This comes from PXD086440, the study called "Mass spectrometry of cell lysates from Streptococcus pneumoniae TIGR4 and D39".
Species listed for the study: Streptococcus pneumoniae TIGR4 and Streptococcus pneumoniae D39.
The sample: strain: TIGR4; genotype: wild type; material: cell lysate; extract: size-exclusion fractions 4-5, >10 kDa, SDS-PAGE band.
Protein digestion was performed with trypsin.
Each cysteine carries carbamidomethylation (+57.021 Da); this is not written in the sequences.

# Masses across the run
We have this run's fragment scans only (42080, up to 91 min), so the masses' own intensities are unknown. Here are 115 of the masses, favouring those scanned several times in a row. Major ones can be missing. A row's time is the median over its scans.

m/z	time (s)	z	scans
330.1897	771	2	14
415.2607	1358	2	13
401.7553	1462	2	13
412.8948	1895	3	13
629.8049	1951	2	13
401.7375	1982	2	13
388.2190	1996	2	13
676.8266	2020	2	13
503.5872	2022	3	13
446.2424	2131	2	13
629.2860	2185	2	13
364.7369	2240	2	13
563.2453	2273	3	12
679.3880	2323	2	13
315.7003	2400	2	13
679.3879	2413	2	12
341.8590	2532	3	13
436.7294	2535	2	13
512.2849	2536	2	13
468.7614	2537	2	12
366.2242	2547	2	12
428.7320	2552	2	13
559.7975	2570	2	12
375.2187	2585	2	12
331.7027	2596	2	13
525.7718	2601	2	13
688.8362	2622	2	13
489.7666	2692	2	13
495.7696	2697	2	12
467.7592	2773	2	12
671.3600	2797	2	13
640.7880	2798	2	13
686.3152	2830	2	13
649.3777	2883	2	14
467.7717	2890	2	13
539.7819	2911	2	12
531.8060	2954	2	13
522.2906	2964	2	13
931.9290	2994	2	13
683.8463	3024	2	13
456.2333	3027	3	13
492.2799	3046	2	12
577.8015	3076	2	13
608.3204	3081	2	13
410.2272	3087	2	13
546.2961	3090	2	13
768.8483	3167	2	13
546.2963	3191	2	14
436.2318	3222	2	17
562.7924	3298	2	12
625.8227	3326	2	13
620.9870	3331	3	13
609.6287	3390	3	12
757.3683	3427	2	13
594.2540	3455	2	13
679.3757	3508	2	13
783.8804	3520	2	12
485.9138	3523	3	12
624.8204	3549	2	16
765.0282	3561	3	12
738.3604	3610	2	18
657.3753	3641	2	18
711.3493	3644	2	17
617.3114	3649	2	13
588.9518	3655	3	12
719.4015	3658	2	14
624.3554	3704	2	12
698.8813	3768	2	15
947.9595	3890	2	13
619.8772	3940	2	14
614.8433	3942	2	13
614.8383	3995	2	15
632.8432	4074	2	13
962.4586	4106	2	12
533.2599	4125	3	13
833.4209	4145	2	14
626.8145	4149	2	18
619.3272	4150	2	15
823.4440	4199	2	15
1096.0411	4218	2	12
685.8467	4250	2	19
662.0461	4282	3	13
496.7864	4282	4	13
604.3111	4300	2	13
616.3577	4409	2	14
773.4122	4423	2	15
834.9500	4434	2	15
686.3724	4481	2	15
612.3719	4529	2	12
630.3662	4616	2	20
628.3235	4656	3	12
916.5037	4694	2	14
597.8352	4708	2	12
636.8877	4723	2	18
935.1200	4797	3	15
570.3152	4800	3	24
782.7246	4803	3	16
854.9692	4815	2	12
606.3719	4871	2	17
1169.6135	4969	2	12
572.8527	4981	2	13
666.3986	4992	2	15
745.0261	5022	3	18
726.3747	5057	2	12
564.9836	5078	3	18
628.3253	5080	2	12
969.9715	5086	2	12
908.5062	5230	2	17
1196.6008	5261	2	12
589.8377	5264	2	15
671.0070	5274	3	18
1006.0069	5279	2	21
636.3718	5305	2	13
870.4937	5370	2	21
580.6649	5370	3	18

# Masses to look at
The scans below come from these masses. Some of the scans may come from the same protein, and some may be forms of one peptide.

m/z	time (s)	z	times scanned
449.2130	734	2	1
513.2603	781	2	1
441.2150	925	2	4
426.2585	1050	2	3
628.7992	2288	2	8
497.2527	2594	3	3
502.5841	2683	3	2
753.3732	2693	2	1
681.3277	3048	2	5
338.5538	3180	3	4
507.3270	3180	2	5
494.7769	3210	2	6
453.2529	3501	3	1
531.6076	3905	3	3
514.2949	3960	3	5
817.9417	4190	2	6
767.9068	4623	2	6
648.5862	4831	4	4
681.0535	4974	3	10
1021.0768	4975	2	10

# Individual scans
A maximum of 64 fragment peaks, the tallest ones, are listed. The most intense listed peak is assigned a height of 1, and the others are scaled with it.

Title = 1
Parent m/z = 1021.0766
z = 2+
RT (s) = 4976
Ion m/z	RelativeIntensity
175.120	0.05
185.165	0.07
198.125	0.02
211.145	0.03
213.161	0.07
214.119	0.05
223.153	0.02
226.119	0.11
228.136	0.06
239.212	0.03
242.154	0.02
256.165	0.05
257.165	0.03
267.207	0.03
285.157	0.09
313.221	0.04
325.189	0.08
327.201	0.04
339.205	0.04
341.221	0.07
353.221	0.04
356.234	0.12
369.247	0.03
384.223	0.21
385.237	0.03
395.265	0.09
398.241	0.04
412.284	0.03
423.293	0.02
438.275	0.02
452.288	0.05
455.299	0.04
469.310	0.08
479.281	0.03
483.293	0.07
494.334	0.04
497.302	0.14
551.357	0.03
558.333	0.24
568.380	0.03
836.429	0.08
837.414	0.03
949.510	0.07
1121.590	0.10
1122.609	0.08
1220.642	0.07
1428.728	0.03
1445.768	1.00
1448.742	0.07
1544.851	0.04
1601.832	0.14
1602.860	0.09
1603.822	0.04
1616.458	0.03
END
What it could be:
* VIAGVGVPQVTAIYDAAAVAR: very high
Ion assignments: 175.120 is y1, 558.333 is y6, 836.429 is y8, 949.510 is y9, 1121.590 is y11, 1220.642 is y12, 1445.768 is y14, 1544.851 is y15, 213.161 is b2, 341.221 is b4, 497.302 is b6, 1428.728 is y14-NH3, 185.165 is a2, 313.221 is a4, 469.310 is a6, 198.125 is internal PQ-CO, 214.119 is internal GVG, 226.119 is internal PQ, 228.136 is internal QV, 256.165 is internal VGV, 285.157 is internal AGVG, 325.189 is internal VPQ, 353.221 is internal VGVP

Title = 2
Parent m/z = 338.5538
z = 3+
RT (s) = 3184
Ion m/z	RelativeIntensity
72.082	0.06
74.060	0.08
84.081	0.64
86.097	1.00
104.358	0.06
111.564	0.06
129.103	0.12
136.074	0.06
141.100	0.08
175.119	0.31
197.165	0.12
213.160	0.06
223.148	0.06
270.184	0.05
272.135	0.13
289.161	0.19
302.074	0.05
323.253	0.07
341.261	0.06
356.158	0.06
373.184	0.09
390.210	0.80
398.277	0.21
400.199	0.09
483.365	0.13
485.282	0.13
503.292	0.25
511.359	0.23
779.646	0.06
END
What it could be:
* KLVGILTNR: very high
Ion assignments: 175.119 is y1, 289.161 is y2, 390.210 is y3, 503.292 is y4, 341.261 is b3, 398.277 is b4, 511.359 is b5, 272.135 is y2-NH3, 373.184 is y3-NH3, 485.282 is y4-H2O, 483.365 is a5, 213.160 is internal LV, 72.082 is imm(V), 74.060 is imm(T), 84.081 is imm(K-NH3), 86.097 is imm(L/I)

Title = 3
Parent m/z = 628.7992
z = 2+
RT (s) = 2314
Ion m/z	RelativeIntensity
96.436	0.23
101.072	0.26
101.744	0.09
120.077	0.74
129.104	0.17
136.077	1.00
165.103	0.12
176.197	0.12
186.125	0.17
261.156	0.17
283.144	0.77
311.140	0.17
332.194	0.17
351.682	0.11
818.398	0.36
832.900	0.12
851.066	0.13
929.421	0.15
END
What it could be:
* YFQGSVNEANK: high
Ion assignments: 261.156 is y2, 332.194 is y3, 818.398 is y8, 311.140 is b2, 129.104 is y1-H2O, 929.421 is y9-NH3, 283.144 is a2, 101.072 is imm(Q), 136.077 is imm(Y)

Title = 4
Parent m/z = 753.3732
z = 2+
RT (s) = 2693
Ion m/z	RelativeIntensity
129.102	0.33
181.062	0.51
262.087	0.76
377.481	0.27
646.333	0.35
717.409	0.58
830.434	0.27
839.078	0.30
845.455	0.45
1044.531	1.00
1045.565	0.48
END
What it could be:
* NM[+15.9949]SIAQQADEVRK: high
Ion assignments: 845.455 is y7, 1044.531 is y9, 262.087 is b2, 129.102 is y1-H2O

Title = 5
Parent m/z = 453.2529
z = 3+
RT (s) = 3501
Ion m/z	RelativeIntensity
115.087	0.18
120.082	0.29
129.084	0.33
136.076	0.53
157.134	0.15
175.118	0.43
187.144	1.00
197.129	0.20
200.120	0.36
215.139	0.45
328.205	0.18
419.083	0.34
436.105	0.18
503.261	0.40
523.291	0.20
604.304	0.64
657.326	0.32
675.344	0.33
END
What it could be:
* TLIAGNIATAEGAR: high
Ion assignments: 175.118 is y1, 503.261 is y5, 604.304 is y6, 675.344 is y7, 215.139 is b2, 657.326 is y7-H2O, 197.129 is b2-H2O, 187.144 is a2

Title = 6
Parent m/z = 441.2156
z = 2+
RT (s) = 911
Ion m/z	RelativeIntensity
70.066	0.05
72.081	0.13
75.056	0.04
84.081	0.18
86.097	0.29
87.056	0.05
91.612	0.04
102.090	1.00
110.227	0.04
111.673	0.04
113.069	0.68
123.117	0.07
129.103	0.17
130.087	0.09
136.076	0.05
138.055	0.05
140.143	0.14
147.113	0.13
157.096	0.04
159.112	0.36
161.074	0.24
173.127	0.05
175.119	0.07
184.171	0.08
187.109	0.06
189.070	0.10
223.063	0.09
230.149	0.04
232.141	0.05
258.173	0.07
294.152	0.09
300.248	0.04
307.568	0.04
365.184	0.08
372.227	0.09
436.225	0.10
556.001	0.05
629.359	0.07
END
What it could be:
* GMGSIAAM[+15.9949]K: very high
Ion assignments: 147.113 is y1, 294.152 is y2, 365.184 is y3, 436.225 is y4, 189.070 is b2, 129.103 is y1-H2O, 130.087 is y1-NH3, 230.149 is y2-CH4SO, 372.227 is y4-CH4SO, 161.074 is a2, 84.081 is imm(K-NH3), 86.097 is imm(L/I)

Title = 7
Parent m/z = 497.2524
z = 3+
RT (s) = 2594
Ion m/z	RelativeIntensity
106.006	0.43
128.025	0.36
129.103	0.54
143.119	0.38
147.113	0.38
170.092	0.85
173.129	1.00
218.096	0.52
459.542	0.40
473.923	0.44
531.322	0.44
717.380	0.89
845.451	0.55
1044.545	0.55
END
What it could be:
* NMSIAQQADEVRK: high
Ion assignments: 147.113 is y1, 531.322 is y4, 717.380 is y6, 845.451 is y7, 1044.545 is y9, 129.103 is y1-H2O, 218.096 is a2

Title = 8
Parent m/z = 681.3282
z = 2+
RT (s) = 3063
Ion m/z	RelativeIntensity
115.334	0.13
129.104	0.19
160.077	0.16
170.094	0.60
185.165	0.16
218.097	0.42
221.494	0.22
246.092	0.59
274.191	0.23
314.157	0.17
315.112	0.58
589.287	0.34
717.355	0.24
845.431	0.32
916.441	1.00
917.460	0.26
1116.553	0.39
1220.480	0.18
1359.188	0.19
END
Relative to scan 7, the neutral mass is about 128.09 Da lighter. Moved by the same mass: scan 7's y6 to 589.287 (y5 here), y7 to 717.355 (y6 here), y9 to 916.441 (y8 here).
What it could be:
* NMSIAQQADEVR: high
Ion assignments: 274.191 is y2, 589.287 is y5, 717.355 is y6, 916.441 is y8, 1116.553 is y10, 246.092 is b2, 315.112 is b3-H2O, 218.097 is a2

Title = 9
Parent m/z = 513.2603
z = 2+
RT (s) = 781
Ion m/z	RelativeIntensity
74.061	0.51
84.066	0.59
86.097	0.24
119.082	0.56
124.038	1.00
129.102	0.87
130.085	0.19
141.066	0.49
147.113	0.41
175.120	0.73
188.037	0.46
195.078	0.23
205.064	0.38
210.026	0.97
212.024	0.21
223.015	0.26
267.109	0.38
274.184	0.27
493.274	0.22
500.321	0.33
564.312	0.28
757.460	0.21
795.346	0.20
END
What it could be:
* GM[+15.9949]GSIAAM[+15.9949]KK: high
Ion assignments: 147.113 is y1, 493.274 is y4, 564.312 is y5, 205.064 is b2, 129.102 is y1-H2O, 130.085 is y1-NH3, 500.321 is y5-CH4SO, 757.460 is y8-CH4SO, 141.066 is b2-CH4SO, 86.097 is imm(L/I)

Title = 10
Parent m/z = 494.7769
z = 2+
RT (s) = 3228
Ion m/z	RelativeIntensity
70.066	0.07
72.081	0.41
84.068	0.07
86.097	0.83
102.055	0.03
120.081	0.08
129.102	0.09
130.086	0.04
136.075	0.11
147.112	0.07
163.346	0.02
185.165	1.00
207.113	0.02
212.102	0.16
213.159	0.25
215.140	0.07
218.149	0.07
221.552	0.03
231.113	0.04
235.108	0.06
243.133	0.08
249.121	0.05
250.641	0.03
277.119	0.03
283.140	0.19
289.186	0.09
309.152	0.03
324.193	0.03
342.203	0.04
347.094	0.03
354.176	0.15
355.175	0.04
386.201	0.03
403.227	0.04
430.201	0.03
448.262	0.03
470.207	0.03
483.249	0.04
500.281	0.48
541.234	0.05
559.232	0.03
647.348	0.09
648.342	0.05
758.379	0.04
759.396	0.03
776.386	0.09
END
What it could be:
* VIEFPNAAK: very high
Ion assignments: 147.112 is y1, 218.149 is y2, 289.186 is y3, 403.227 is y4, 500.281 is y5, 250.641 is y5^2, 647.348 is y6, 776.386 is y7, 213.159 is b2, 342.203 is b3, 129.102 is y1-H2O, 130.086 is y1-NH3, 386.201 is y4-NH3, 483.249 is y5-NH3, 758.379 is y7-H2O, 324.193 is b3-H2O, 185.165 is a2, 212.102 is internal PN, 215.140 is internal IE-CO, 243.133 is internal IE, 249.121 is internal EF-CO, 277.119 is internal EF, 283.140 is internal PNA, 354.176 is internal PNAA, 70.066 is imm(P), 72.081 is imm(V), 86.097 is imm(L/I), 102.055 is imm(E), 120.081 is imm(F)

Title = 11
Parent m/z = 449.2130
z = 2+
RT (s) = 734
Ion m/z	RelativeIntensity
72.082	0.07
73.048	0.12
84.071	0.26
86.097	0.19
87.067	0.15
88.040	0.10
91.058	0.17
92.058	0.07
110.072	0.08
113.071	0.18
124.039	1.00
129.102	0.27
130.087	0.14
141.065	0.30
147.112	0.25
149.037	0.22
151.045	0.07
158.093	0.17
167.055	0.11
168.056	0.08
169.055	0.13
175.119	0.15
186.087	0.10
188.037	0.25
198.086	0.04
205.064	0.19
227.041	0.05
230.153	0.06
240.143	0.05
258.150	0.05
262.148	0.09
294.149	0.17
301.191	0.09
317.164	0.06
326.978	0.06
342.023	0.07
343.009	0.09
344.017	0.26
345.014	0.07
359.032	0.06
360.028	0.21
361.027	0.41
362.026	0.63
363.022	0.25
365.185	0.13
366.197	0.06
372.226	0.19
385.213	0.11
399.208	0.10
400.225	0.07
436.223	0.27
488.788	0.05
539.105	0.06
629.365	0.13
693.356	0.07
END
Compared with scan 6, this peptide measures about 15.99 Da heavier. The peaks in common include scan 6's y1, y2, y3 and y4. Moved by the same mass: scan 6's b2 to 205.064.
What it could be:
* GM[+15.9949]GSIAAM[+15.9949]K: very high
Ion assignments: 147.112 is y1, 294.149 is y2, 365.185 is y3, 436.223 is y4, 693.356 is y7, 205.064 is b2, 129.102 is y1-H2O, 130.087 is y1-NH3, 372.226 is y4-CH4SO, 629.365 is y7-CH4SO, 141.065 is b2-CH4SO, 198.086 is b3-CH4SO, 86.097 is imm(L/I)

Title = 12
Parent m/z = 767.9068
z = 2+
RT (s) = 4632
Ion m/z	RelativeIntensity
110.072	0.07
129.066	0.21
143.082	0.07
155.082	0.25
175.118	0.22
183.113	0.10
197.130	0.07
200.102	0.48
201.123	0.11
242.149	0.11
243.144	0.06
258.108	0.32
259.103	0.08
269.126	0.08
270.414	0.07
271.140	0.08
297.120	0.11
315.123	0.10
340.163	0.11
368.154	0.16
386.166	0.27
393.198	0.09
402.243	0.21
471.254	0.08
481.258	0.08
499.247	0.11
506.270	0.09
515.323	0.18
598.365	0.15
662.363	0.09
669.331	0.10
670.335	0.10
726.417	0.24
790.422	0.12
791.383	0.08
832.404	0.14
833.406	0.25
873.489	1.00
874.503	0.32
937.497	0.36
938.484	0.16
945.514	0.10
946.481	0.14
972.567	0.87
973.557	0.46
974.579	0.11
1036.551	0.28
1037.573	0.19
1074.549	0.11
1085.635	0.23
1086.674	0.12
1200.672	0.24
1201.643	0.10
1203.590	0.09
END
What it could be:
* GAAADIVFQM[+15.9949]IGGIR: moderate
* GAAADIVFQM[+15.9949]LGGIR: very low
The I/L forms fit the peaks equally well.
Ion assignments (first sequence): 175.118 is y1, 402.243 is y4, 515.323 is y5, 662.363 is y6, 790.422 is y7, 937.497 is y8, 1036.551 is y9, 129.066 is b2, 200.102 is b3, 271.140 is b4, 386.166 is b5, 499.247 is b6, 598.365 is y6-CH4SO, 873.489 is y8-CH4SO, 1200.672 is y11-CH4SO, 368.154 is b5-H2O, 243.144 is a4, 471.254 is a6, 258.108 is internal AAD

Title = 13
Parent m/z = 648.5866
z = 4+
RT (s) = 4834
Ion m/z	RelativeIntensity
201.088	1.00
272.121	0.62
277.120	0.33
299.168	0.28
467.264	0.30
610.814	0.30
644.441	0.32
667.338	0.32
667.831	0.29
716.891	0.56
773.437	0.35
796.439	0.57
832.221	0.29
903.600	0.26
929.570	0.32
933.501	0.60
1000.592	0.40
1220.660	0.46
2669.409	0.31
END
What it could be:
* AEALFEAGADAIVIDTAHGHSAGVLR: high
Ion assignments: 796.439 is y8, 933.501 is y9, 610.814 is y12^2, 716.891 is y14^2, 773.437 is y15^2, 201.088 is b2, 272.121 is b3, 277.120 is internal FE

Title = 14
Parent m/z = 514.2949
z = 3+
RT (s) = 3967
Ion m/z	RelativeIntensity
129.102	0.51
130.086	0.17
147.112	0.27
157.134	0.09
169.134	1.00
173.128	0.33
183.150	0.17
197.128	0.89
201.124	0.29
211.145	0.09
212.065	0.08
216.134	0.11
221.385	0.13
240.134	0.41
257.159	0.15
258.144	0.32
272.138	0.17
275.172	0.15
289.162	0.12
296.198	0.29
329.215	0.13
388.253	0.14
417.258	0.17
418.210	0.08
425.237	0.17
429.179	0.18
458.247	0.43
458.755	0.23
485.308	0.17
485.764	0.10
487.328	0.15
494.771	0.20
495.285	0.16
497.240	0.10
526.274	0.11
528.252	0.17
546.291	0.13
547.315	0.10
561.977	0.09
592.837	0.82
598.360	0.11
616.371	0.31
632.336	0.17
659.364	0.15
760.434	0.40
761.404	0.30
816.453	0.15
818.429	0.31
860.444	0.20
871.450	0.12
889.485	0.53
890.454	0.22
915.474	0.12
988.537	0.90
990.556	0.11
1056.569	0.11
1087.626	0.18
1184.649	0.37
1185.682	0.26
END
What it could be:
* ISGVPVVETLENRK: very high
Ion assignments: 147.112 is y1, 417.258 is y3, 546.291 is y4, 760.434 is y6, 889.485 is y7, 988.537 is y8, 494.771 is y8^2, 1087.626 is y9, 1184.649 is y10, 592.837 is y10^2, 201.124 is b2, 258.144 is b3, 129.102 is y1-H2O, 130.086 is y1-NH3, 871.450 is y7-H2O, 485.764 is y8-H2O^2, 240.134 is b3-H2O, 173.128 is a2, 296.198 is internal VPV, 425.237 is internal PVVE

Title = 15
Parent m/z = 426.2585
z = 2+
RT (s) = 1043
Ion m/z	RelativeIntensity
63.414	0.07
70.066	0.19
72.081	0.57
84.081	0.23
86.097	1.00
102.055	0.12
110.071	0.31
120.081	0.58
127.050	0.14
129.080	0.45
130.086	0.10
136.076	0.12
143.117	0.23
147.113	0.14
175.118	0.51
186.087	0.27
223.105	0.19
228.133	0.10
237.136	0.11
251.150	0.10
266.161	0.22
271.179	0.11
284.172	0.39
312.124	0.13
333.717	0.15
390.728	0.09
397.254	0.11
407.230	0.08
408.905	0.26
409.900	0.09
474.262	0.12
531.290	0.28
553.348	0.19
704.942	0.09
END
What it could be:
* AGGLGVIHK: very high
Ion assignments: 147.113 is y1, 284.172 is y2, 397.254 is y3, 553.348 is y5, 333.717 is y6^2, 186.087 is b3, 130.086 is y1-NH3, 266.161 is y2-H2O, 228.133 is internal GGL, 251.150 is internal IH, 72.081 is imm(V), 84.081 is imm(K-NH3), 86.097 is imm(L/I), 110.071 is imm(H)

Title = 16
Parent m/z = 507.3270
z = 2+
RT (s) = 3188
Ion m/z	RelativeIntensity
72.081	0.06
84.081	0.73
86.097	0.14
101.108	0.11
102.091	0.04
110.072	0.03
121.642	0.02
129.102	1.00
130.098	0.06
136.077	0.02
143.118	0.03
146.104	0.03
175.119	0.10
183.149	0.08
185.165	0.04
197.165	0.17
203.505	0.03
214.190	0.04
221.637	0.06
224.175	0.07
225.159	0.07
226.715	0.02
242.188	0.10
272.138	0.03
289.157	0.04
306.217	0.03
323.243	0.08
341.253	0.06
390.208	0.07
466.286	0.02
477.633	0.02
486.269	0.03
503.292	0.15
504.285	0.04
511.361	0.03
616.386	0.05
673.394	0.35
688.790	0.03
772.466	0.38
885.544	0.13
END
Same neutral mass as scan 2, in a different charge state and at about the same time. Recurring here: that scan's b3, b5, y1, y2, y3 and y4.
What it could be:
* KLVGILTNR: very high
Ion assignments: 175.119 is y1, 289.157 is y2, 390.208 is y3, 503.292 is y4, 616.386 is y5, 673.394 is y6, 772.466 is y7, 885.544 is y8, 242.188 is b2, 341.253 is b3, 511.361 is b5, 272.138 is y2-NH3, 486.269 is y4-NH3, 224.175 is b2-H2O, 225.159 is b2-NH3, 323.243 is b3-H2O, 101.108 is a1, 214.190 is a2, 72.081 is imm(V), 84.081 is imm(K-NH3), 86.097 is imm(L/I)

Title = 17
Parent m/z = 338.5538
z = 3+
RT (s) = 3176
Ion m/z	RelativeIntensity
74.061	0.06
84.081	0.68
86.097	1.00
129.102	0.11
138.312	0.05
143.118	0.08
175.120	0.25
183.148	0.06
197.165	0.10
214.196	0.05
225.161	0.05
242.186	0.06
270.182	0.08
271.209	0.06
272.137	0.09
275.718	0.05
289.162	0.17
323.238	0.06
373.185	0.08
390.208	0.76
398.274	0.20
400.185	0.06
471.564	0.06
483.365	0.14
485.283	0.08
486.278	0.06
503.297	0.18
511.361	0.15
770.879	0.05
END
Same precursor as scan 2 and at about the same time. Shared peaks include that scan's b4, b5, y1, y2, y3 and y4.
What it could be:
* KLVGILTNR: very high
Ion assignments: 175.120 is y1, 289.162 is y2, 390.208 is y3, 503.297 is y4, 242.186 is b2, 398.274 is b4, 511.361 is b5, 272.137 is y2-NH3, 373.185 is y3-NH3, 485.283 is y4-H2O, 225.161 is b2-NH3, 323.238 is b3-H2O, 483.365 is a5, 270.182 is internal LVG, 74.061 is imm(T), 84.081 is imm(K-NH3), 86.097 is imm(L/I)

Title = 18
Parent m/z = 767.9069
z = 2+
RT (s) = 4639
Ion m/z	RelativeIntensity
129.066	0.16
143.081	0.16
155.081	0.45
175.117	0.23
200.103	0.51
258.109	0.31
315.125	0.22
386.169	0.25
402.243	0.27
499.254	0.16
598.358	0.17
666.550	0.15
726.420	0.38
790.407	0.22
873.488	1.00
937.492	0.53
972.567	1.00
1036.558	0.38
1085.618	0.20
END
What it could be:
* GAAADIVFQM[+15.9949]IGGIR: moderate
* GAAADIVFQM[+15.9949]LGGIR: very low
The I/L forms fit the peaks equally well.
Ion assignments (first sequence): 175.117 is y1, 402.243 is y4, 937.492 is y8, 1036.558 is y9, 129.066 is b2, 200.103 is b3, 386.169 is b5, 499.254 is b6, 726.420 is y7-CH4SO, 873.488 is y8-CH4SO, 972.567 is y9-CH4SO, 258.109 is internal AAD

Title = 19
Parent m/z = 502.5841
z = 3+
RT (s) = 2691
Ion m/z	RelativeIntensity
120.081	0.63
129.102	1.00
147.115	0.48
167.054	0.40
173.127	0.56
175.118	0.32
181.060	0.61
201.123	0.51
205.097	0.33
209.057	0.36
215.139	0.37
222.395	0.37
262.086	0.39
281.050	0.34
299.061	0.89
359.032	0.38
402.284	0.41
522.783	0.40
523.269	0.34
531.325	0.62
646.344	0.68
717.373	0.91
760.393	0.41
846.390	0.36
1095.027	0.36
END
What it could be:
* NM[+15.9949]SIAQQADEVRK: very high
Ion assignments: 147.115 is y1, 402.284 is y3, 531.325 is y4, 646.344 is y5, 522.783 is y9^2, 262.086 is b2, 129.102 is y1-H2O

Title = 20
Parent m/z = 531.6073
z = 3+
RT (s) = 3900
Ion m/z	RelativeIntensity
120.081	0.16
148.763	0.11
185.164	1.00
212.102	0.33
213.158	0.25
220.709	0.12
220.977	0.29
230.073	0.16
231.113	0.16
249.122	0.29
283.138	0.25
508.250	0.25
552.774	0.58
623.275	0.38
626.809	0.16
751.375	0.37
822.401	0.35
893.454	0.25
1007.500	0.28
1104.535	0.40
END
Relative to scan 10, the neutral mass is about 604.26 Da heavier. Recurring here: scan 10's b2. Shifted by that mass: that scan's y1 to 751.375 (y6 here), y2 to 822.401 (y7 here), y3 to 893.454 (y8 here), y4 to 1007.500 (y9 here), y5 to 1104.535 (y10 here).
What it could be:
* VIEFPNAAKDEFGR: very high
Ion assignments: 508.250 is y4, 623.275 is y5, 751.375 is y6, 822.401 is y7, 893.454 is y8, 1007.500 is y9, 1104.535 is y10, 552.774 is y10^2, 213.158 is b2, 185.164 is a2, 212.102 is internal PN, 283.138 is internal PNA, 120.081 is imm(F)

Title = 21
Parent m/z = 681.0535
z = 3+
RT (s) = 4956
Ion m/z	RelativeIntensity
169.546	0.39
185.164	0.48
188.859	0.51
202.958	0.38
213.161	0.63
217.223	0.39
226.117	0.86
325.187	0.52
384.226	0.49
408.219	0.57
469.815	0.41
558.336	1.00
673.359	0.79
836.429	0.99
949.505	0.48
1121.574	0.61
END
Same neutral mass as scan 1, at another charge and at about the same time. The peaks in common include scan 1's b2, y6, y8, y9 and y11.
What it could be:
* VIAGVGVPQVTAIYDAAAVAR: high
Ion assignments: 558.336 is y6, 673.359 is y7, 836.429 is y8, 949.505 is y9, 1121.574 is y11, 213.161 is b2, 185.164 is a2, 226.117 is internal PQ, 325.187 is internal VPQ

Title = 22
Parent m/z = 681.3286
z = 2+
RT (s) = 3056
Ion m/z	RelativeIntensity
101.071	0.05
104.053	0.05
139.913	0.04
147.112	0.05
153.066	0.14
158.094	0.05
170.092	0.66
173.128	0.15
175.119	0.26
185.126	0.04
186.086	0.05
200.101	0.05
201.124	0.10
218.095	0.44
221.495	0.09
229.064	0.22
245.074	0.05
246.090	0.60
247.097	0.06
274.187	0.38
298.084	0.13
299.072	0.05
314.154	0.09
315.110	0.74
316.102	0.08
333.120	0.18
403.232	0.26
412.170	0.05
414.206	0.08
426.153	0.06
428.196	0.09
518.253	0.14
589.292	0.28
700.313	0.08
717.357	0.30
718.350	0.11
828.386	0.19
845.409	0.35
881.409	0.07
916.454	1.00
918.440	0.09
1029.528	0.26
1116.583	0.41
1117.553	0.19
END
Same precursor as scan 8 and at about the same time. The peaks in common include scan 8's b2, y2, y5, y6 and y8.
What it could be:
* NMSIAQQADEVR: very high
Ion assignments: 175.119 is y1, 274.187 is y2, 403.232 is y3, 518.253 is y4, 589.292 is y5, 717.357 is y6, 845.409 is y7, 916.454 is y8, 1029.528 is y9, 1116.583 is y10, 246.090 is b2, 333.120 is b3, 158.094 is y1-NH3, 700.313 is y6-NH3, 828.386 is y7-NH3, 414.206 is y7-H2O^2, 229.064 is b2-NH3, 315.110 is b3-H2O, 316.102 is b3-NH3, 428.196 is b4-H2O, 218.095 is a2, 173.128 is internal SI-CO, 200.101 is internal AQ, 201.124 is internal SI, 101.071 is imm(Q), 104.053 is imm(M)

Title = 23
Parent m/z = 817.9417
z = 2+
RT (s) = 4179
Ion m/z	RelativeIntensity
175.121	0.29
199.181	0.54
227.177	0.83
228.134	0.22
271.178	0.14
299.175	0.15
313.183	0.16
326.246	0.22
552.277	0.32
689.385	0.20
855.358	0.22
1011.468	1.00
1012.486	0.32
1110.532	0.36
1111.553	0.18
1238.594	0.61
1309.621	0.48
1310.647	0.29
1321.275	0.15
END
What it could be:
* LLVAGAVGVTSDTFER: high
Ion assignments: 175.121 is y1, 552.277 is y4, 1011.468 is y9, 1110.532 is y10, 1238.594 is y12, 1309.621 is y13, 227.177 is b2, 326.246 is b3, 199.181 is a2, 228.134 is internal VAG

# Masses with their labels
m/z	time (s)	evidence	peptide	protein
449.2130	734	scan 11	GM[+15.9949]GSIAAM[+15.9949]K	guaB
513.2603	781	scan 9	GM[+15.9949]GSIAAM[+15.9949]KK	guaB
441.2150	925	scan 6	GMGSIAAM[+15.9949]K	guaB
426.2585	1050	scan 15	AGGLGVIHK	guaB
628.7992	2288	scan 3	YFQGSVNEANK	guaB
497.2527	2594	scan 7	NMSIAQQADEVRK	guaB
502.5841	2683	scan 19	NM[+15.9949]SIAQQADEVRK	guaB
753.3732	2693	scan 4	NM[+15.9949]SIAQQADEVRK	guaB
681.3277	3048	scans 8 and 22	NMSIAQQADEVR	guaB
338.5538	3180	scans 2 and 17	KLVGILTNR	guaB
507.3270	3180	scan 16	KLVGILTNR	guaB
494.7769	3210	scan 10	VIEFPNAAK	guaB
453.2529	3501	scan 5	TLIAGNIATAEGAR	guaB
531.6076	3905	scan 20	VIEFPNAAKDEFGR	guaB
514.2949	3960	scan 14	ISGVPVVETLENRK	guaB
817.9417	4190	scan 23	LLVAGAVGVTSDTFER	guaB
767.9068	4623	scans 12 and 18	GAAADIVFQM[+15.9949]IGGIR (I or L uncertain)	guaB
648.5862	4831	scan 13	AEALFEAGADAIVIDTAHGHSAGVLR	guaB
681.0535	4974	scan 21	VIAGVGVPQVTAIYDAAAVAR	guaB
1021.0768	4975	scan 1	VIAGVGVPQVTAIYDAAAVAR	guaB

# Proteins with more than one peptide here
- Scans 1, 2, 3, 4, 5, 6, 7, 8, 9, 10, 11, 12, 13, 14, 15, 16, 17, 18, 19, 20, 21, 22 and 23: 15 peptides of Inosine-5'-monophosphate dehydrogenase (guaB, A0A0H2ZNT2). These scans cover residues 68-89, 122-143, 209-264, 277-290, 314-334, 392-401, 407-417 and 431-445 of its 492 residues.